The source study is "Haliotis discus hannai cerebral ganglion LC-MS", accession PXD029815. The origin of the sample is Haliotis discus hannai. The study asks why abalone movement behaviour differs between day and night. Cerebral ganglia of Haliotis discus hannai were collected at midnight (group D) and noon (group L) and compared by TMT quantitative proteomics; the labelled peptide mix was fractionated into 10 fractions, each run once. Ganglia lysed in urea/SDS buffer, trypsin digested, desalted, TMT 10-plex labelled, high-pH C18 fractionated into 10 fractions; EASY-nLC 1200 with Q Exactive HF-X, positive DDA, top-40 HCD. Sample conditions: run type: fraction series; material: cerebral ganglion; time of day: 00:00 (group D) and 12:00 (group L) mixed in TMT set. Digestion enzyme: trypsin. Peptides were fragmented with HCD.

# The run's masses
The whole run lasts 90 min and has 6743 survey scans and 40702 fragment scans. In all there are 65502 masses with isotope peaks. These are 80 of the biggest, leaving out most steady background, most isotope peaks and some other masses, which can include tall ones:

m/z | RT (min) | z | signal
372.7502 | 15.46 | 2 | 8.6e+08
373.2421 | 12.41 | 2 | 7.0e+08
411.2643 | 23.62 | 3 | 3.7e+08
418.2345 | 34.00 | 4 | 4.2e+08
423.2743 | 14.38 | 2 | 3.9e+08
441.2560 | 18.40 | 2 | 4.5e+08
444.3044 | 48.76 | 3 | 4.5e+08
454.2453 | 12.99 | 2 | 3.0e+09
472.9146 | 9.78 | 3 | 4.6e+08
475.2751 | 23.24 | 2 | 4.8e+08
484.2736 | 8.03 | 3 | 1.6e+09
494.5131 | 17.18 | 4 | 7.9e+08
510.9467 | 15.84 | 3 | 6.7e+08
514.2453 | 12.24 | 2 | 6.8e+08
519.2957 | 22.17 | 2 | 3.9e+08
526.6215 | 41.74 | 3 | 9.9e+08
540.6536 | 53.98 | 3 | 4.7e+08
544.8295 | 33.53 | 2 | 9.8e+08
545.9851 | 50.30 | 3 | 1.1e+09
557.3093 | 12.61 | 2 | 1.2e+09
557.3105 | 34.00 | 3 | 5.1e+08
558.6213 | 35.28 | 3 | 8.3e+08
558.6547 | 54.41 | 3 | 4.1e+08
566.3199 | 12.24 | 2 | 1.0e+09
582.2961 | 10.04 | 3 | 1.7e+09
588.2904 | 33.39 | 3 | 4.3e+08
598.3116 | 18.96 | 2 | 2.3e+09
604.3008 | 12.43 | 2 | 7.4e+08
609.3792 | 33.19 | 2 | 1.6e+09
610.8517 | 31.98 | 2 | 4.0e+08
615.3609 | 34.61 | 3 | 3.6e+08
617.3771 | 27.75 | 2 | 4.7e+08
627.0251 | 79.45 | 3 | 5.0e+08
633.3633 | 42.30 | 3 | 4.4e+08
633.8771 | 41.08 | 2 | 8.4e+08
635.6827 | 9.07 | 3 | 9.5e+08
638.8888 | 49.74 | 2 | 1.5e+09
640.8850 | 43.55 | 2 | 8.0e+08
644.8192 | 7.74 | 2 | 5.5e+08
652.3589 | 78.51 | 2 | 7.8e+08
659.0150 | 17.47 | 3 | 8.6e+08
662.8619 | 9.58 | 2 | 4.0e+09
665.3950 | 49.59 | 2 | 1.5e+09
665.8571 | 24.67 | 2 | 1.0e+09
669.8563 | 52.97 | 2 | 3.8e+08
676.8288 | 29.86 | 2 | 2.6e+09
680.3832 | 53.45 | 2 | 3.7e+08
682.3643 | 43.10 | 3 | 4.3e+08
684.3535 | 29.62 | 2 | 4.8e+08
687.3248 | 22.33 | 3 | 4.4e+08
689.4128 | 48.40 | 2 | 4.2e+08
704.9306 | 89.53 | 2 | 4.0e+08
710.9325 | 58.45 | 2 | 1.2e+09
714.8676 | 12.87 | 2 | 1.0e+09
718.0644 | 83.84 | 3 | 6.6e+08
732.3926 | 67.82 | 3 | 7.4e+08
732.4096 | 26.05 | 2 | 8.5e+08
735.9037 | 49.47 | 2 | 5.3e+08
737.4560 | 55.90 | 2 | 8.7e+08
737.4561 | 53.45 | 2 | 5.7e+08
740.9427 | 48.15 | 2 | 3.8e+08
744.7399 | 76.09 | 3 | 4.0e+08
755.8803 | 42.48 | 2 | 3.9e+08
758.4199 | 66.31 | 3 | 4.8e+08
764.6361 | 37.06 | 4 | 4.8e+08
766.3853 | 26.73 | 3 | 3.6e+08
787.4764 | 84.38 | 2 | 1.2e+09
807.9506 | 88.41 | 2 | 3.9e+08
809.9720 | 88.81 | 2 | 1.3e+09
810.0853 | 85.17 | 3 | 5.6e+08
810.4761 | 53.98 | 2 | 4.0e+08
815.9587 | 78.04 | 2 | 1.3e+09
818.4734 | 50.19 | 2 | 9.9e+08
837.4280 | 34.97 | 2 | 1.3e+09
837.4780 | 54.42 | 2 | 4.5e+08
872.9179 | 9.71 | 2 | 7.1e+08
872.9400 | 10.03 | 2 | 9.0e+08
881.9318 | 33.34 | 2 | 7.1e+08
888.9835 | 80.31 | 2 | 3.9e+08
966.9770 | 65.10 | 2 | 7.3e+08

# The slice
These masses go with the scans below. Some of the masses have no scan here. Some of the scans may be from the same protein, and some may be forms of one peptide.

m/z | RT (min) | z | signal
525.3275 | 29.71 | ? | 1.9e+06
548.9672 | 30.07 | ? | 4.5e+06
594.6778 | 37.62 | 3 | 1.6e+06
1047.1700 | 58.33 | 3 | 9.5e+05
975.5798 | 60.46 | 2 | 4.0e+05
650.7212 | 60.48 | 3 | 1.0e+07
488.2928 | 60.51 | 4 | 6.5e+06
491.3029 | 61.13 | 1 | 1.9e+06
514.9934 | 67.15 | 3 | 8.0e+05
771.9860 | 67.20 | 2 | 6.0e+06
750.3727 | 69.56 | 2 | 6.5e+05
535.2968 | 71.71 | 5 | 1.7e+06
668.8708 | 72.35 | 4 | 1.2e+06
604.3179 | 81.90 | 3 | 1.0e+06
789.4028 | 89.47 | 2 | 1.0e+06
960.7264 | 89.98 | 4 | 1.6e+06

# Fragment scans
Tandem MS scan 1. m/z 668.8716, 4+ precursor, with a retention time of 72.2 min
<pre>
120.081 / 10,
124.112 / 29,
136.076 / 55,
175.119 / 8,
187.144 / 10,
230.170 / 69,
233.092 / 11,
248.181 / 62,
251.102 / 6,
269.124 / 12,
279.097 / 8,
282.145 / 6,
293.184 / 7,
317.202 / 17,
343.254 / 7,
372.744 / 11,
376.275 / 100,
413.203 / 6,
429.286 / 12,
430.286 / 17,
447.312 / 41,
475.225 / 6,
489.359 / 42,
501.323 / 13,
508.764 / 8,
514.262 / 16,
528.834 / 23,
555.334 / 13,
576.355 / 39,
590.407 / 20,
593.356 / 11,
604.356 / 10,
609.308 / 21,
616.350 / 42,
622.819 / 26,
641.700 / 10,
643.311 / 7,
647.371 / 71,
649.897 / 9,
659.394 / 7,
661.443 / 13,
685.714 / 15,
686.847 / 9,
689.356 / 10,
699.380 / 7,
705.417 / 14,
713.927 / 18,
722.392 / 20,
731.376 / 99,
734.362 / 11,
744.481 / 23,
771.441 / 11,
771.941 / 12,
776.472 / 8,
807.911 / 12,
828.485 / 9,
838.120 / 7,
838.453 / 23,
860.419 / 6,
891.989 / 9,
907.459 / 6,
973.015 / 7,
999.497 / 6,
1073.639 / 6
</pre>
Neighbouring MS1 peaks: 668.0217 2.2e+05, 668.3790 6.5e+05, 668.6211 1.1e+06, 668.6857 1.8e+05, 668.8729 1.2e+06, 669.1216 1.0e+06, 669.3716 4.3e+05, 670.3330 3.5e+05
Assignments:
- y1, 376.275
- whole tag, 230.170
- imm(Y), 136.076
- y2, 489.359
- y3, 590.407
- y4, 661.443
- b10-H2O^2, 734.362
- imm(F), 120.081
- y5, 776.472
- b8^2, 643.311
- y8, 1073.639
- internal-PSLD, 413.203
Possible peptides:
  (tmt)-YDNLEFHHLSIPSLDATLK(tmt) via the M+1 peak | probable, 90%
From: Hemocyanin type 1 (A0A7R6RYX0, Haliotis discus)

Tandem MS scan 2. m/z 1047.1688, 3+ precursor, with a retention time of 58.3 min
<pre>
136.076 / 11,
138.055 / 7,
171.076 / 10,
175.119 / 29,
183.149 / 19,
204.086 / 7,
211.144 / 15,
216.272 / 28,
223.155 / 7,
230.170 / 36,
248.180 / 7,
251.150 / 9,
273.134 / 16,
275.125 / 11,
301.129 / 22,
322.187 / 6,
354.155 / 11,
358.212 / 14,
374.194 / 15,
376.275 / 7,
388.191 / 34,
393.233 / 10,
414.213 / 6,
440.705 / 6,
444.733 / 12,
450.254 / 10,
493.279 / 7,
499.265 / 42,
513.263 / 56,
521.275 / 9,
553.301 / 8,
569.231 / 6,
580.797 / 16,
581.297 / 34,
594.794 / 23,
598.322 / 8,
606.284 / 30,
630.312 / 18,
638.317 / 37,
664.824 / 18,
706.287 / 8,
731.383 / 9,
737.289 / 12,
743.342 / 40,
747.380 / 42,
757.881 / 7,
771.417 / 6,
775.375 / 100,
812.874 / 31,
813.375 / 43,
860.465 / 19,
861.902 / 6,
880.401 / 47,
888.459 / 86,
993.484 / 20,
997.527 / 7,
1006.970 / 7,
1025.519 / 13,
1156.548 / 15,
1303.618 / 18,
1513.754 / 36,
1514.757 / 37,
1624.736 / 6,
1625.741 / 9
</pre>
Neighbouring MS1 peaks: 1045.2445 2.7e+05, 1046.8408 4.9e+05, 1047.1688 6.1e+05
Assignments:
- b5, 775.375
- b6, 888.459
- b7^2, 513.263
- y7, 880.401
- b12^2 isotope, 813.375
- a5, 747.380
- y6, 743.342
- y12 isotope, 1514.757
- b4, 638.317
- y12, 1513.754
- whole tag, 230.170
- b5^2, 388.191
- b3, 581.297
- b12^2, 812.874
- y5, 606.284
- y1, 175.119
- b8^2, 594.794
- internal-HY, 301.129
- y8, 993.484
- a6, 860.465
- internal-PI-CO, 183.149
- b9^2, 630.312
- b10-H2O^2, 664.824
- y10, 1303.618
- internal-HY-CO, 273.134
- y9, 1156.548
- internal-PI, 211.144
- internal-PIF, 358.212
- b7, 1025.519
- b6^2, 444.733
- imm(Y), 136.076
- internal-HH, 275.125
- b1, 393.233
- b2, 450.254
- internal-PIFY, 521.275
- internal-HL, 251.150
- b12 isotope, 1625.741
- a3, 553.301
- internal-HL-CO, 223.155
- a7, 997.527
- internal-LHY, 414.213
- y7^2, 440.705
- b12, 1624.736
- internal-PIFYIH, 771.417
Possible peptides:
  (tmt)-YGMGHLHYASYDPIFYIHHSQTDR via the M+2 peak | confident, 99%
From: Hemocyanin type 1 (A0A7R6RYX0, Haliotis discus)

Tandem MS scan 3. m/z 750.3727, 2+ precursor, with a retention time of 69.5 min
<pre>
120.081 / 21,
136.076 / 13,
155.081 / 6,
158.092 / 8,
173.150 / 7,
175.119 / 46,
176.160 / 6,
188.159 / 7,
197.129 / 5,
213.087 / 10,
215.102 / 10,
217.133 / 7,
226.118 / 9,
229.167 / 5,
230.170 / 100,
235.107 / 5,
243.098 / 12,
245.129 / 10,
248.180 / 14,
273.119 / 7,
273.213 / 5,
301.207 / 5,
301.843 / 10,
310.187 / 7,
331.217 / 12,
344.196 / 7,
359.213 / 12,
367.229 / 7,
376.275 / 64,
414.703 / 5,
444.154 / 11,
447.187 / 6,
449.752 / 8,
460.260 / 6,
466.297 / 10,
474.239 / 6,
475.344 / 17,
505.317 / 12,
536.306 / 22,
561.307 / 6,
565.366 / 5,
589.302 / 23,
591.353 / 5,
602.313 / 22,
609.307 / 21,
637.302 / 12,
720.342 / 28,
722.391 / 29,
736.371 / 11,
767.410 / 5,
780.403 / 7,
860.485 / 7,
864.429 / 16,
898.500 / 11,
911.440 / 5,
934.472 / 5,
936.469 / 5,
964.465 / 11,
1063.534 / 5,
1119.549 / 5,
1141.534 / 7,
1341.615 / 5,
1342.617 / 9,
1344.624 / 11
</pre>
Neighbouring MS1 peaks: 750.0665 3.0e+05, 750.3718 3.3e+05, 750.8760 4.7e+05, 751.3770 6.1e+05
Assignments:
- whole tag, 230.170
- y1, 175.119
- b4, 720.342
- b3, 589.302
- imm(F), 120.081
- b1, 359.213
- a1, 331.217
- b6, 964.465
- y1-NH3, 158.092
- y6, 780.403
- y9, 1141.534
- y2-NH3, 273.119
- internal-PFV, 344.196
- a3, 561.307
- b2, 460.260
- y7, 911.440
- a6, 936.469
- b7, 1063.534
Possible peptides:
  (tmt)-ETEMPFVFDR | confident, 99%
From: Hemocyanin type 1 (A0A7R6RYX0, Haliotis discus)

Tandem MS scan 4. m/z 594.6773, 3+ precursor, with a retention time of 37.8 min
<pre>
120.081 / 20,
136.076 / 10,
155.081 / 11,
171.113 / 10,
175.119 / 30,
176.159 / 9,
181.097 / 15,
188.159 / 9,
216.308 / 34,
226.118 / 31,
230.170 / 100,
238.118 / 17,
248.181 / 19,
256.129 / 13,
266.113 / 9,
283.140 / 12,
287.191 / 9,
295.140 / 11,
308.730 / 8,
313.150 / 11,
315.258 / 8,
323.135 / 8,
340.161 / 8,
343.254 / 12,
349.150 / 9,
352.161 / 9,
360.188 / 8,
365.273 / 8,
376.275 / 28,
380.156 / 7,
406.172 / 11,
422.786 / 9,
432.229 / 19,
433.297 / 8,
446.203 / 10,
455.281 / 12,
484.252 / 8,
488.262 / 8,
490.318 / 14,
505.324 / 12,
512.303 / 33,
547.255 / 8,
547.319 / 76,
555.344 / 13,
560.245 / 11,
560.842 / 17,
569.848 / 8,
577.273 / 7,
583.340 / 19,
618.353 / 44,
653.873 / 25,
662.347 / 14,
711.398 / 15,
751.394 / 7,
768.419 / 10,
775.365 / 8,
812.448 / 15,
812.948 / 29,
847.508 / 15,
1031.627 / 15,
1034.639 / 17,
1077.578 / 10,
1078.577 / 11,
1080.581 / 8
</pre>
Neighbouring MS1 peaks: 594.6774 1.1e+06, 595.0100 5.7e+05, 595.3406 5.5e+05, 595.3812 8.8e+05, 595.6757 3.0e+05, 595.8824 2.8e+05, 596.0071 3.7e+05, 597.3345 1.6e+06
Assignments:
- whole tag, 230.170
- y5, 547.319
- b7^2, 618.353
- y1, 175.119
- b8^2, 653.873
- imm(F), 120.081
- b6^2, 560.842
- y6, 662.347
- b1, 287.191
- b4^2, 422.786
- y3-NH3, 360.188
Possible peptides:
  (tmt)-GK(tmt)ISFEN(deam)AVTTR | confident, 99%
From: Hemocyanin type 1 (A0A7R6RYX0, Haliotis discus)

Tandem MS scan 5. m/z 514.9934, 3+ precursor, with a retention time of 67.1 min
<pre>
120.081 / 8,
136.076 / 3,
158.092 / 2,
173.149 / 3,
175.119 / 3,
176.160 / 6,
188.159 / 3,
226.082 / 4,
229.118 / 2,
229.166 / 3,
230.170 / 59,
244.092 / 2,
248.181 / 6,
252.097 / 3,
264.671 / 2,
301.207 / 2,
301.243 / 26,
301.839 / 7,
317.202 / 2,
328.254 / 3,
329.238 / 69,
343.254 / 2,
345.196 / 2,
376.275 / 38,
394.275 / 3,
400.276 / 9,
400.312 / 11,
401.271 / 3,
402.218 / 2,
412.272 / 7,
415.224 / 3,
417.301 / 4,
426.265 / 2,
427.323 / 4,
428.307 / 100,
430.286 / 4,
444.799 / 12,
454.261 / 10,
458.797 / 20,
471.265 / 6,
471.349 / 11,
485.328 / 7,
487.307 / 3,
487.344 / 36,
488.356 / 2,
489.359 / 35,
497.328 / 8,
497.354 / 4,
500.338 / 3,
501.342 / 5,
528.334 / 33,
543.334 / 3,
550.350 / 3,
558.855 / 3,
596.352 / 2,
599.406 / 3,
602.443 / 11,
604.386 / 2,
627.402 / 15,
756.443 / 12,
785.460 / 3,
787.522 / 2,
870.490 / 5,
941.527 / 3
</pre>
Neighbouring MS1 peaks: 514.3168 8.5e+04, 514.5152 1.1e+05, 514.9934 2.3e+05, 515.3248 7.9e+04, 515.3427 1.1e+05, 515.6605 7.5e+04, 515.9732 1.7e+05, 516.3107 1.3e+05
Assignments:
- b1, 329.238
- whole tag, 230.170
- y1, 376.275
- y2, 489.359
- b3, 528.334
- a1, 301.243
- b4, 627.402
- b5, 756.443
- y3, 602.443
- y2-H2O, 471.349
- b2, 400.276
- b6, 870.490
- a3, 500.338
- b7, 941.527
- a4, 599.406
- y5, 787.522
Possible peptides:
  (tmt)-VAQVENALLK(tmt) | confident, 99%
From: Hemocyanin type 1 (A0A7R6RYX0, Haliotis discus)

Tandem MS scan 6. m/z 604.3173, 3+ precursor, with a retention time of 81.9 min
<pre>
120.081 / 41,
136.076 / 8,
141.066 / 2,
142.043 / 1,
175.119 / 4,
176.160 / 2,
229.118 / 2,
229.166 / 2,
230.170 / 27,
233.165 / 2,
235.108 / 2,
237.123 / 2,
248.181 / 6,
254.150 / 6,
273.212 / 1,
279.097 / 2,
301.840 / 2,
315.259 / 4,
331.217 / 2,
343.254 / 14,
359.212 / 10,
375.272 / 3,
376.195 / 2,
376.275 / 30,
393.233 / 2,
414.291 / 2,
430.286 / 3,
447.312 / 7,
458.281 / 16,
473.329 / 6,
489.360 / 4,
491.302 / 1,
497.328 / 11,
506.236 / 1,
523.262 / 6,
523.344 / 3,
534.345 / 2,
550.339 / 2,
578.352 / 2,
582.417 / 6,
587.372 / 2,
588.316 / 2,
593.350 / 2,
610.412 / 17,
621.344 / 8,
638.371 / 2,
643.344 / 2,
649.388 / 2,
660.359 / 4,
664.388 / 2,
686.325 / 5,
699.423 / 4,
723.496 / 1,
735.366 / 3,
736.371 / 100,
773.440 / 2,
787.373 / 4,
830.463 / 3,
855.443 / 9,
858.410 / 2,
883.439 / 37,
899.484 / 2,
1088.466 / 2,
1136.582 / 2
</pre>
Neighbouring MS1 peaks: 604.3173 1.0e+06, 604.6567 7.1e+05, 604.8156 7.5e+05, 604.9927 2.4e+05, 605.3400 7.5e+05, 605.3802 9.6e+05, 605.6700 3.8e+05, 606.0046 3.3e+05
Assignments:
- imm(F), 120.081
- whole tag, 230.170
- b4, 610.412
- b1, 343.254
- b3, 497.328
- imm(Y), 136.076
- y4, 523.262
- a4, 582.417
- y5, 686.325
- y1, 175.119
- y6, 787.373
- a1, 315.259
- y7, 858.410
- y9, 1088.466
- y3, 376.195
- b5, 723.496
- y4-NH3, 506.236
Possible peptides:
  (tmt)-LPGLIDDATYFNSR | probable, 90%
From: Hemocyanin type 1 (A0A7R6RYX0, Haliotis discus)

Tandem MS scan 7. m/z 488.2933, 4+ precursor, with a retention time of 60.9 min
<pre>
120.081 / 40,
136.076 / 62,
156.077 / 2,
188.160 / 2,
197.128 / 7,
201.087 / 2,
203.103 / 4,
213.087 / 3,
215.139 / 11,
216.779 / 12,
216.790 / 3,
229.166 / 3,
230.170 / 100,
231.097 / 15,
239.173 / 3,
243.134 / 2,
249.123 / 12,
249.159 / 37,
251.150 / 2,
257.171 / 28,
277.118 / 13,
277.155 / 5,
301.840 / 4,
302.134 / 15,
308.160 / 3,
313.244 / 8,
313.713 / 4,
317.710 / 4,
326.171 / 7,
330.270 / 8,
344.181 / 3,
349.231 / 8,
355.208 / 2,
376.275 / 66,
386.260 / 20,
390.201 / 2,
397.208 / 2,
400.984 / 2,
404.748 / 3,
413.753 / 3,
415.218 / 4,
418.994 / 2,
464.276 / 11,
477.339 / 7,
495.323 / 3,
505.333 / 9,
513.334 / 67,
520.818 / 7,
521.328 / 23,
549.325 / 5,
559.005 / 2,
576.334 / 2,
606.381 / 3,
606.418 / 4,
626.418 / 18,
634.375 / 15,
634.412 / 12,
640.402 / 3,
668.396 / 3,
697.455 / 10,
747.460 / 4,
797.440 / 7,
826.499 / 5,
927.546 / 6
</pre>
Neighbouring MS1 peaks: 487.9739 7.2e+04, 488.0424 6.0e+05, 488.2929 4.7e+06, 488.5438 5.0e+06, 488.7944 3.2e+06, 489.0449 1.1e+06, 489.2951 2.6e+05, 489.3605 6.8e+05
Assignments:
- whole tag, 230.170
- y2, 513.334
- y1, 376.275
- imm(Y), 136.076
- imm(F), 120.081
- a2, 249.159
- y2^2, 257.171
- internal-YK(tmt), 521.328
- y3, 626.418
- internal-TEA, 302.134
- internal-K(tmt)FE, 634.375
- internal-TE, 231.097
- internal-FE, 277.118
- b3, 634.412
- internal-FE-CO, 249.123
- internal-IT, 215.139
- y6^2, 464.276
- y4, 697.455
- internal-K(tmt)F, 505.333
- y4^2, 349.231
- internal-EIT-H2O, 326.171
- internal-YK(tmt)FE, 797.440
- y7^2, 520.818
- internal-IT-H2O, 197.128
- internal-K(tmt)F-CO, 477.339
- y6, 927.546
- y5, 826.499
- b2, 277.155
- y3^2, 313.713
- internal-K(tmt)FEI, 747.460
- internal-ITEA, 415.218
- internal-TE-CO, 203.103
- a3, 606.418
- b3^2, 317.710
- y5-H2O^2, 404.748
- internal-EIT, 344.181
- y5^2, 413.753
- internal-TE-H2O, 213.087
- y2-H2O, 495.323
- internal-YK(tmt)F, 668.396
- internal-EA, 201.087
- y8-H2O^2, 576.334
- internal-EI, 243.134
- internal-LH, 251.150
- internal-FEI, 390.201
Possible peptides:
  LYK(tmt)FEITEALHK(tmt) | confident, 99%
From: Hemocyanin type 1 (A0A7R6RYX0, Haliotis discus)

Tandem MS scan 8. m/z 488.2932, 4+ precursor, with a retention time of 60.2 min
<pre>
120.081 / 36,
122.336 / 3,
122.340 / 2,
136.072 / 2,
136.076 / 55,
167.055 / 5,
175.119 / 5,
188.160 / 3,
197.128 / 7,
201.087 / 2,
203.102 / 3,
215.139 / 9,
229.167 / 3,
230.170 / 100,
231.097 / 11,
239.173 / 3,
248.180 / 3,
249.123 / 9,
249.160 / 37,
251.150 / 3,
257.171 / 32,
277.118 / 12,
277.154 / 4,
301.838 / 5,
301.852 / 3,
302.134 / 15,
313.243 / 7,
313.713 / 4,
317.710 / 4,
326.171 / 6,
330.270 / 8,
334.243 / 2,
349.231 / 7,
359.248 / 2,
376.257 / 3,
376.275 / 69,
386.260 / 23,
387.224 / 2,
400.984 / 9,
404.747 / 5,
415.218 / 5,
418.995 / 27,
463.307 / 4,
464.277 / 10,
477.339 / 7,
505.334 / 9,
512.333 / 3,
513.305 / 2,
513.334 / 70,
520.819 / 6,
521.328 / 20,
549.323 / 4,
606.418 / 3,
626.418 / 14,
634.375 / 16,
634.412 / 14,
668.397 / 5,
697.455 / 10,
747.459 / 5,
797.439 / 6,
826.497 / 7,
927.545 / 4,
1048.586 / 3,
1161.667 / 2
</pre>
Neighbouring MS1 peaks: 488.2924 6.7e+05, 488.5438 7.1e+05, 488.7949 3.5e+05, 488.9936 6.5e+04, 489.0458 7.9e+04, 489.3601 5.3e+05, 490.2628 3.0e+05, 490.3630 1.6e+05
The same precursor as scan 7. Shared peaks include scan 7's y3, y3^2, y4, y4^2, y5, y6, y6^2 and y7^2.
Assignments:
- whole tag, 230.170
- y2, 513.334
- y1, 376.275
- imm(Y), 136.076
- a2, 249.160
- imm(F), 120.081
- y2^2, 257.171
- internal-YK(tmt), 521.328
- internal-K(tmt)FE, 634.375
- internal-TEA, 302.134
- y3, 626.418
- b3, 634.412
- internal-FE, 277.118
- internal-TE, 231.097
- y6^2, 464.277
- y4, 697.455
- internal-IT, 215.139
- internal-FE-CO, 249.123
- internal-K(tmt)F, 505.334
- y4^2, 349.231
- internal-IT-H2O, 197.128
- y5, 826.497
- internal-K(tmt)F-CO, 477.339
- y7^2, 520.819
- internal-YK(tmt)FE, 797.439
- internal-YK(tmt)F, 668.397
- internal-K(tmt)FEI, 747.459
- internal-ITEA, 415.218
- y5-H2O^2, 404.747
- b2, 277.154
- b3^2, 317.710
- y6, 927.545
- y3^2, 313.713
- a3, 606.418
- internal-LH, 251.150
- internal-TE-CO, 203.102
- internal-EA, 201.087
- y1-NH3, 359.248
Possible peptides:
  LYK(tmt)FEITEALHK(tmt) | confident, 99%
From: Hemocyanin type 1 (A0A7R6RYX0, Haliotis discus)

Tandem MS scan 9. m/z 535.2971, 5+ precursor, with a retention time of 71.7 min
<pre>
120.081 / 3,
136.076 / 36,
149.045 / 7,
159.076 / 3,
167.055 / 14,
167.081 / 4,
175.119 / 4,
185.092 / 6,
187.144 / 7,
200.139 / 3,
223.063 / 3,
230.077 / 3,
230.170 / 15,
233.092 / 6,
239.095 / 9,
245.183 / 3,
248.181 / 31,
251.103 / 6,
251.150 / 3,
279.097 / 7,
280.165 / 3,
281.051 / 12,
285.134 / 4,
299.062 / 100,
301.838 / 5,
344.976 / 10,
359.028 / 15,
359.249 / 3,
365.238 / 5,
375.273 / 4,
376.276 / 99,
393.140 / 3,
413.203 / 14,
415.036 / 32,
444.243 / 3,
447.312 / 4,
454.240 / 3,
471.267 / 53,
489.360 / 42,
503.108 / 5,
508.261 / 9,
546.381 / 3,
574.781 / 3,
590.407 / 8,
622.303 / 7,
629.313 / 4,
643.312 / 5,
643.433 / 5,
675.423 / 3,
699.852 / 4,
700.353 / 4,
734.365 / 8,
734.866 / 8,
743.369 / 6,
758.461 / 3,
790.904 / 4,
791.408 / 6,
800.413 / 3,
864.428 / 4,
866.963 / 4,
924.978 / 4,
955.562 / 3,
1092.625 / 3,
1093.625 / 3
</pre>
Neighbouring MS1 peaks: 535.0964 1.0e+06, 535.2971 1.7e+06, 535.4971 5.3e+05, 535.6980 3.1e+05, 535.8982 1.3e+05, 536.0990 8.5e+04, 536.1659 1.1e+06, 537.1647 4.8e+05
Assignments:
- y1, 376.276
- y2, 489.360
- imm(Y), 136.076
- whole tag, 230.170
- internal-PSLD, 413.203
- b2, 508.261
- b10-H2O^2 isotope, 734.866
- b10-H2O^2, 734.365
- y3, 590.407
- b3, 622.303
- b11-H2O^2 isotope, 791.408
- b10^2, 743.369
- a1, 365.238
- b8^2, 643.312
- y4-H2O, 643.433
- b11-H2O^2, 790.904
- b9^2 isotope, 700.353
- b9^2, 699.852
- b5, 864.428
- y1-NH3, 359.249
- imm(F), 120.081
- b7^2, 574.781
- y5-H2O, 758.461
- y2^2, 245.183
Possible peptides:
  (tmt)-YDNLEFHHLSIPSLDATLK(tmt) via the M+1 peak | confident, 99%
From: Hemocyanin type 1 (A0A7R6RYX0, Haliotis discus)

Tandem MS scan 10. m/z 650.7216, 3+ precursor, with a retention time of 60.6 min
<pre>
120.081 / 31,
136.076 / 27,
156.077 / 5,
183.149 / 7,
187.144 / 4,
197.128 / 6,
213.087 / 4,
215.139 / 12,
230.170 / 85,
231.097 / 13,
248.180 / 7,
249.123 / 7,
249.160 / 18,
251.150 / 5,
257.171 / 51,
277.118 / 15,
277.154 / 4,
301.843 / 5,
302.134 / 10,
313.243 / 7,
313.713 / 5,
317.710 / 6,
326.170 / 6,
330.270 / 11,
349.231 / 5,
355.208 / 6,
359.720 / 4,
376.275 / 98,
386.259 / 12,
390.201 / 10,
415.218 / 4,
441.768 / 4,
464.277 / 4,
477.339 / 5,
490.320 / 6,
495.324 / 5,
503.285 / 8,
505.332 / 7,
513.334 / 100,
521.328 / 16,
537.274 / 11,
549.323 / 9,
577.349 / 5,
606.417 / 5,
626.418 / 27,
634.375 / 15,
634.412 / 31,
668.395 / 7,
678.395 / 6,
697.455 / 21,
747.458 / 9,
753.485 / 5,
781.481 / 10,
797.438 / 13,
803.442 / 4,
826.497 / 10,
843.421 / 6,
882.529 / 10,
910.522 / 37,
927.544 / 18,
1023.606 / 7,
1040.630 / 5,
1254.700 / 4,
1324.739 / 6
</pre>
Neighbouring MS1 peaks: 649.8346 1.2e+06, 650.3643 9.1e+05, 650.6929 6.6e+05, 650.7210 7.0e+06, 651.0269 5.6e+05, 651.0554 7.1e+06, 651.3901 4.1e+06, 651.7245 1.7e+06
The same neutral mass as scan 8, in a different charge state and at about the same time. The peaks in common include scan 8's y2^2, y3, y3^2, y4, y4^2, y5, y6 and y6^2.
Assignments:
- y2, 513.334
- y1, 376.275
- whole tag, 230.170
- y2^2, 257.171
- b5, 910.522
- imm(F), 120.081
- b3, 634.412
- y3, 626.418
- imm(Y), 136.076
- y4, 697.455
- a2, 249.160
- y6, 927.544
- internal-YK(tmt), 521.328
- internal-K(tmt)FE, 634.375
- internal-FE, 277.118
- internal-TE, 231.097
- internal-YK(tmt)FE, 797.438
- internal-IT, 215.139
- internal-TEA, 302.134
- internal-FEI, 390.201
- y5, 826.497
- b4, 781.481
- a5, 882.529
- internal-K(tmt)FEI, 747.458
- b6, 1023.606
- internal-K(tmt)F, 505.332
- internal-YK(tmt)F, 668.395
- internal-FE-CO, 249.123
- b9, 1324.739
- internal-IT-H2O, 197.128
- b3^2, 317.710
- y3^2, 313.713
- y7, 1040.630
- a3, 606.417
- internal-LH, 251.150
- y2-H2O, 495.324
- y4^2, 349.231
- a4, 753.485
- internal-K(tmt)F-CO, 477.339
- y6^2, 464.277
- internal-TE-H2O, 213.087
- b2, 277.154
- internal-IT-CO, 187.144
- internal-ITEA, 415.218
Possible peptides:
  LYK(tmt)FEITEALHK(tmt) | confident, 99%
From: Hemocyanin type 1 (A0A7R6RYX0, Haliotis discus)

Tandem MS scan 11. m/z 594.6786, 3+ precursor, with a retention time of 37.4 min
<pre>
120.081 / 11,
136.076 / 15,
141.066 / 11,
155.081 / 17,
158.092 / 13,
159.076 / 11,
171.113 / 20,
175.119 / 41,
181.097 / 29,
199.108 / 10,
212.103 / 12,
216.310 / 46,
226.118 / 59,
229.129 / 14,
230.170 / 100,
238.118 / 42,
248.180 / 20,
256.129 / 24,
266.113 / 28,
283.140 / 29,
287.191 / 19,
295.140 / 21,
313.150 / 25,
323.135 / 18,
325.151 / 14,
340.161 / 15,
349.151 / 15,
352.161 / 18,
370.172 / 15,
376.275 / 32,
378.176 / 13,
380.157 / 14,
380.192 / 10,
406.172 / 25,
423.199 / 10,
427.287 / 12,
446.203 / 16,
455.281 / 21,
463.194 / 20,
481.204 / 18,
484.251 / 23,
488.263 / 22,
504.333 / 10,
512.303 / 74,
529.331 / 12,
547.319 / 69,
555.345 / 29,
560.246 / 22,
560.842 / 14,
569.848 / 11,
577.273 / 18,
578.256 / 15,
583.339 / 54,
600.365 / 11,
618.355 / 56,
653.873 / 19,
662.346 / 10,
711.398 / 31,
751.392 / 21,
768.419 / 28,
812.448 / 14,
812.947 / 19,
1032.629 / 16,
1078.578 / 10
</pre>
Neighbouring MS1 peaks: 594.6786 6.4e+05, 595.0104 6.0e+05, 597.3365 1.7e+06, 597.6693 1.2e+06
Same precursor as scan 4 and at about the same time. Recurring here: that scan's b1, b6^2, b7^2, b8^2, y1, y5 and y6.
Assignments:
- whole tag, 230.170
- y5, 547.319
- b7^2, 618.355
- y1, 175.119
- b1, 287.191
- b8^2, 653.873
- b6^2, 560.842
- y1-NH3, 158.092
- imm(F), 120.081
- y6, 662.346
Possible peptides:
  (tmt)-GK(tmt)ISFEN(deam)AVTTR | possible, 55%
From: Hemocyanin type 1 (A0A7R6RYX0, Haliotis discus), if the peptide is right

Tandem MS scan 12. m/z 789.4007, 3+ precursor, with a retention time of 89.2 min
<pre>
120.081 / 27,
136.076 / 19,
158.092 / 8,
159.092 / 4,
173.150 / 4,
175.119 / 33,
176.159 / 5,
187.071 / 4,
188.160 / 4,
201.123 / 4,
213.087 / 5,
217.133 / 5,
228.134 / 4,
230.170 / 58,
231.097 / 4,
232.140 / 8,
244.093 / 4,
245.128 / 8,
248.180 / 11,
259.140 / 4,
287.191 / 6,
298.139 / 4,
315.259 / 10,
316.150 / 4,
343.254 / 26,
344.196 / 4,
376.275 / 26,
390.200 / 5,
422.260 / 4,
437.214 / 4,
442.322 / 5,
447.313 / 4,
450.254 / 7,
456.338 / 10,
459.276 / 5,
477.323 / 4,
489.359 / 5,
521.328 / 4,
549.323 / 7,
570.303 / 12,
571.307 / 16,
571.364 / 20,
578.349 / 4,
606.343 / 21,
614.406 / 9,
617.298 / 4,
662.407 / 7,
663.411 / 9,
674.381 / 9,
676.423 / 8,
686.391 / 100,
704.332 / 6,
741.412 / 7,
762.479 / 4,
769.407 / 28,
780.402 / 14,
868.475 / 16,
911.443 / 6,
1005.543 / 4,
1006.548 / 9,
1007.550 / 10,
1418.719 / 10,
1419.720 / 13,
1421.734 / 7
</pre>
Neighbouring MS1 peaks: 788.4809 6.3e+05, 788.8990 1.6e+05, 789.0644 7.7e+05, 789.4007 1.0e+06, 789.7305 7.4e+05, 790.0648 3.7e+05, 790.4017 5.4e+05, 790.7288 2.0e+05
Assignments:
- whole tag, 230.170
- y1, 175.119
- b5, 769.407
- imm(F), 120.081
- b4, 606.343
- imm(Y), 136.076
- b6, 868.475
- y6, 780.402
- y1-NH3, 158.092
- a5, 741.412
- y7, 911.443
- b3, 459.276
- internal-LGG, 228.134
- y3, 437.214
- a4, 578.349
- internal-GGE, 244.093
- internal-PFV, 344.196
Possible peptides:
  (tmt)-AGTFYVLGGETEMPFVFDR via the M+1 peak | probable, 90%
From: Hemocyanin type 1 (A0A7R6RYX0, Haliotis discus)

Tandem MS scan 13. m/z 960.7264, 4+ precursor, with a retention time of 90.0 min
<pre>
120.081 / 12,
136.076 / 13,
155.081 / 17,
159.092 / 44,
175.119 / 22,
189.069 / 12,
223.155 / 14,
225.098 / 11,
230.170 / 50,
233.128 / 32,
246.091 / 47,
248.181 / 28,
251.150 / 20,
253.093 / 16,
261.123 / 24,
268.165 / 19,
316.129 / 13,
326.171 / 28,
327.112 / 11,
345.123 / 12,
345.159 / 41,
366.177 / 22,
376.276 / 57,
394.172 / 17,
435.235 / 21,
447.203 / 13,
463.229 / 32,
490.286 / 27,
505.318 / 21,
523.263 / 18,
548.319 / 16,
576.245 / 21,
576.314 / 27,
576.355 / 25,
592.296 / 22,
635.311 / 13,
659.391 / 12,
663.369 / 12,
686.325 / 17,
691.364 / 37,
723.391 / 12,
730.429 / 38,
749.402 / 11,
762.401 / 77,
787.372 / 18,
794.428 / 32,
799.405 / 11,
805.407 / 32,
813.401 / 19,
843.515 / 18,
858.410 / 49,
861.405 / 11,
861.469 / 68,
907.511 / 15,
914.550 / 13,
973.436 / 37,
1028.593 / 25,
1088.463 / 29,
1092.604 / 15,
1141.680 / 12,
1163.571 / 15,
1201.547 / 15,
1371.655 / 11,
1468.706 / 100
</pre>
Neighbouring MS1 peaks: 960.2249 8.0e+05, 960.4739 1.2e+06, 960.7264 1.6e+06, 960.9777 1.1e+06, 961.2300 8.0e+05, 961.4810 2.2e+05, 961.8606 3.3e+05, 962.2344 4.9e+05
Assignments:
- y13, 1468.706
- b6, 762.401
- b7, 861.469
- whole tag, 230.170
- y7, 858.410
- imm(W), 159.092
- y8, 973.436
- b5, 691.364
- internal-PIDH, 463.229
- y9, 1088.463
- internal-PID, 326.171
- internal-PIDHL, 576.314
- b4, 592.296
- y1, 175.119
- internal-IDH, 366.177
- internal-PYWE, 576.245
- internal-AVP, 268.165
- y4, 523.263
- y6, 787.372
- y5, 686.325
- y10, 1201.547
- imm(Y), 136.076
- internal-PYW, 447.203
- imm(F), 120.081
- a5, 663.369
- y12, 1371.655
Possible peptides:
  (tmt)-MGSSVAVPYWEWTAPIDHLPGLIDDATYFNSR via the M+2 peak | probable, 90%
From: Hemocyanin type 1 (A0A7R6RYX0, Haliotis discus)

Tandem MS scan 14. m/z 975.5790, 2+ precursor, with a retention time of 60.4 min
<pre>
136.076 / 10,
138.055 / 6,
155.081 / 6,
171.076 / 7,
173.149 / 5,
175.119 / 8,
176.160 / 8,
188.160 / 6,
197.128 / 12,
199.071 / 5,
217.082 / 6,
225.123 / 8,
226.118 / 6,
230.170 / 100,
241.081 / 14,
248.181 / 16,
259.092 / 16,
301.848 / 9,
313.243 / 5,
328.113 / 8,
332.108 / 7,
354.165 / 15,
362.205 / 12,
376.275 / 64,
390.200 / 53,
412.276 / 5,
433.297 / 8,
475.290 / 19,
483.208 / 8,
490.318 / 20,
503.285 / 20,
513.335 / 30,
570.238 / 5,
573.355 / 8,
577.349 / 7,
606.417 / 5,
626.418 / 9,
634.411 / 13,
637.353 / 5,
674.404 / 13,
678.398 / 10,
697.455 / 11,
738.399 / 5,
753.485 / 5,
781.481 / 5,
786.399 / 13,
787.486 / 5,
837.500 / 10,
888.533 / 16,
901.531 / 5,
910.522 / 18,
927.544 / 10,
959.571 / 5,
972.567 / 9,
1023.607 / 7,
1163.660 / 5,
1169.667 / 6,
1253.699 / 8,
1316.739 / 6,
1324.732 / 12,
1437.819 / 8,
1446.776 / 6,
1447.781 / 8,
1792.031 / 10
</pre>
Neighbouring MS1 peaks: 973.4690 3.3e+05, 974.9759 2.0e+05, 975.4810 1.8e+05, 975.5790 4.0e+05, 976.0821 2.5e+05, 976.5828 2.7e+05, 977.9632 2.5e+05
Same neutral mass as scan 8, in a different charge state and at about the same time. Shared peaks include that scan's b3, y1, y2, y3, y4 and y6.
Assignments:
- whole tag, 230.170
- y1, 376.275
- internal-FEI, 390.200
- y2, 513.335
- b5, 910.522
- b3, 634.411
- b9, 1324.732
- y4, 697.455
- imm(Y), 136.076
- y10^2, 837.500
- y6, 927.544
- y3, 626.418
- b10, 1437.819
- b8, 1253.699
- b6, 1023.607
- y9, 1316.739
- y8, 1169.667
- b4, 781.481
- a3, 606.417
- a4, 753.485
Possible peptides:
  LYK(tmt)FEITEALHK(tmt) | confident, 99%
From: Hemocyanin type 1 (A0A7R6RYX0, Haliotis discus)

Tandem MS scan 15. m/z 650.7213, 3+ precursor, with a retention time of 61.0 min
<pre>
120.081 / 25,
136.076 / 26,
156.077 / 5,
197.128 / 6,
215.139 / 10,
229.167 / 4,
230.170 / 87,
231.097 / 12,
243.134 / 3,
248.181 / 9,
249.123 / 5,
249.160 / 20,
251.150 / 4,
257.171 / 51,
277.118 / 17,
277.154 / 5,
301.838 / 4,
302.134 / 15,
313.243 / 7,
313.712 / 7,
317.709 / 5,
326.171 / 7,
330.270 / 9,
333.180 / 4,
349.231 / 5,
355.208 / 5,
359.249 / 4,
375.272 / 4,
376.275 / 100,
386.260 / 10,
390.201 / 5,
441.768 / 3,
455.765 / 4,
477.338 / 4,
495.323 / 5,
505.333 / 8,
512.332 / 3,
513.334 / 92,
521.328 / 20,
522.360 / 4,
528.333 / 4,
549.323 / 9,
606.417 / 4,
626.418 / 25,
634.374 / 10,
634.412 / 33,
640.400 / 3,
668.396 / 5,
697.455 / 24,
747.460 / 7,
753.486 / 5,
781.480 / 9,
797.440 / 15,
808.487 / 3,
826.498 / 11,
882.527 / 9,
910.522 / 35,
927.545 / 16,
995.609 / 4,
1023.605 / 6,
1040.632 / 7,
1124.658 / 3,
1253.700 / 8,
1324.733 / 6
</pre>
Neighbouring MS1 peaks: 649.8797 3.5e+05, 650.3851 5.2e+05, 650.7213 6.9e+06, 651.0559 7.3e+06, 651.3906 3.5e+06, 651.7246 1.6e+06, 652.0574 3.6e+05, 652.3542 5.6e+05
The same precursor as scan 10 and at about the same time. Shared peaks include scan 10's y2^2, y3, y3^2, y4, y4^2, y5, y6 and y7.
Assignments:
- y1, 376.275
- y2, 513.334
- whole tag, 230.170
- y2^2, 257.171
- b5, 910.522
- b3, 634.412
- imm(Y), 136.076
- imm(F), 120.081
- y3, 626.418
- y4, 697.455
- internal-YK(tmt), 521.328
- a2, 249.160
- internal-FE, 277.118
- y6, 927.545
- internal-YK(tmt)FE, 797.440
- internal-TEA, 302.134
- internal-TE, 231.097
- y5, 826.498
- internal-K(tmt)FE, 634.374
- internal-IT, 215.139
- b4, 781.480
- a5, 882.527
- internal-K(tmt)F, 505.333
- b8, 1253.700
- internal-K(tmt)FEI, 747.460
- y3^2, 313.712
- y7, 1040.632
- b9, 1324.733
- b6, 1023.605
- internal-IT-H2O, 197.128
- internal-YK(tmt)F, 668.396
- a4, 753.486
- y2-H2O, 495.323
- internal-FEI, 390.201
- internal-FE-CO, 249.123
- b2, 277.154
- y4^2, 349.231
- b3^2, 317.709
- internal-K(tmt)F-CO, 477.338
- a6, 995.609
- b5^2, 455.765
- a3, 606.417
- internal-LH, 251.150
- y1-NH3, 359.249
- y5-H2O, 808.487
- internal-EI, 243.134
- b7, 1124.658
Possible peptides:
  LYK(tmt)FEITEALHK(tmt) | confident, 99%
From: Hemocyanin type 1 (A0A7R6RYX0, Haliotis discus)

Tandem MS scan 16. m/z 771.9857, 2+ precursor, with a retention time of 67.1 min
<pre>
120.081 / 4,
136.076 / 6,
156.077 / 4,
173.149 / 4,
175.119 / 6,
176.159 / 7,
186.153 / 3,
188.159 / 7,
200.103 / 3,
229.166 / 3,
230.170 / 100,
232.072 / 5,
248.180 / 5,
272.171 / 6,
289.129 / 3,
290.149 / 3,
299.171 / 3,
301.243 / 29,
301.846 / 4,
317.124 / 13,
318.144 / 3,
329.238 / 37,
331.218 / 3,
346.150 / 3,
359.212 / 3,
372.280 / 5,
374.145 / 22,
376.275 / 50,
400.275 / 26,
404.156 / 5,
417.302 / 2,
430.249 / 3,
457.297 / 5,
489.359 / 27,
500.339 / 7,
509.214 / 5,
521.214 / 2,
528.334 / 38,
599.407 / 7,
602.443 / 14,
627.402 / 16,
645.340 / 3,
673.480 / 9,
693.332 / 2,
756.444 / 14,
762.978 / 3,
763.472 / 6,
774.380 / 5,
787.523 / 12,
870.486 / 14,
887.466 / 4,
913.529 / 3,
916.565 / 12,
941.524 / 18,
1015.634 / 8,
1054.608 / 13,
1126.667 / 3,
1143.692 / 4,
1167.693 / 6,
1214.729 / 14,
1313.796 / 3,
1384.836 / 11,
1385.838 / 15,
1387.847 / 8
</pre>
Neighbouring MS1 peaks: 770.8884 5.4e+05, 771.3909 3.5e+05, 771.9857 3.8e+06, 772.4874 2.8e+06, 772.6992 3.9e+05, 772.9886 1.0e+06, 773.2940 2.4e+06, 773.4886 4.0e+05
The same neutral mass as scan 5, at another charge and at about the same time. Recurring here: scan 5's b4, b5, b6, b7, y1, y2, y3 and y5.
Assignments:
- whole tag, 230.170
- y1, 376.275
- b3, 528.334
- b1, 329.238
- a1, 301.243
- y2, 489.359
- b2, 400.275
- b7, 941.524
- b4, 627.402
- b5, 756.444
- y9, 1214.729
- b6, 870.486
- y3, 602.443
- b8, 1054.608
- y6, 916.565
- y5, 787.523
- y4, 673.480
- y7, 1015.634
- a3, 500.339
- a4, 599.407
- prec-NH3^2, 763.472
- b9, 1167.693
- a2, 372.280
- y8, 1143.692
- internal-AQ, 200.103
- internal-AQV, 299.171
- a7, 913.529
- prec-H2O^2, 762.978
- y8-NH3, 1126.667
Possible peptides:
  (tmt)-VAQVENALLK(tmt) | confident, 99%
From: Hemocyanin type 1 (A0A7R6RYX0, Haliotis discus)

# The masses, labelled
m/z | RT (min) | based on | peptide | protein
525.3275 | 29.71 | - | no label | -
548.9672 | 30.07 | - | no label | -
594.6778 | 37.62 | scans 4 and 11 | (tmt)-GK(tmt)ISFEN(deam)AVTTR | Hemocyanin type 1 (A0A7R6RYX0)
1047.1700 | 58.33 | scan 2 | (tmt)-YGMGHLHYASYDPIFYIHHSQTDR via the M+2 peak | Hemocyanin type 1 (A0A7R6RYX0)
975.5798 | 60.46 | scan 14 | LYK(tmt)FEITEALHK(tmt) | Hemocyanin type 1 (A0A7R6RYX0)
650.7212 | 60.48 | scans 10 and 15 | LYK(tmt)FEITEALHK(tmt) | Hemocyanin type 1 (A0A7R6RYX0)
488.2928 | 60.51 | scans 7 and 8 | LYK(tmt)FEITEALHK(tmt) | Hemocyanin type 1 (A0A7R6RYX0)
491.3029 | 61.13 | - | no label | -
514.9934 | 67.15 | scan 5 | (tmt)-VAQVENALLK(tmt) | Hemocyanin type 1 (A0A7R6RYX0)
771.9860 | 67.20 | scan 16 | (tmt)-VAQVENALLK(tmt) | Hemocyanin type 1 (A0A7R6RYX0)
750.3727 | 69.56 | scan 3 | (tmt)-ETEMPFVFDR | Hemocyanin type 1 (A0A7R6RYX0)
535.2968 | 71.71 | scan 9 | (tmt)-YDNLEFHHLSIPSLDATLK(tmt) via the M+1 peak | Hemocyanin type 1 (A0A7R6RYX0)
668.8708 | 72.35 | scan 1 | (tmt)-YDNLEFHHLSIPSLDATLK(tmt) via the M+1 peak | Hemocyanin type 1 (A0A7R6RYX0)
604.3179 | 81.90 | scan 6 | (tmt)-LPGLIDDATYFNSR | Hemocyanin type 1 (A0A7R6RYX0)
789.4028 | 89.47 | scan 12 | (tmt)-AGTFYVLGGETEMPFVFDR via the M+1 peak | Hemocyanin type 1 (A0A7R6RYX0)
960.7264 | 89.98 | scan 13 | (tmt)-MGSSVAVPYWEWTAPIDHLPGLIDDATYFNSR via the M+2 peak | Hemocyanin type 1 (A0A7R6RYX0)

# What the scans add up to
- Scans 1, 2, 3, 4, 5, 6, 7, 8, 9, 10, 12, 13, 14, 15 and 16: 9 peptides of Hemocyanin type 1 (A0A7R6RYX0, Haliotis discus). These scans cover residues 1341-1382, 1394-1405, 1541-1559, 1601-1631 and 1879-1902 of its 3420 residues. Scan 11 may belong here too.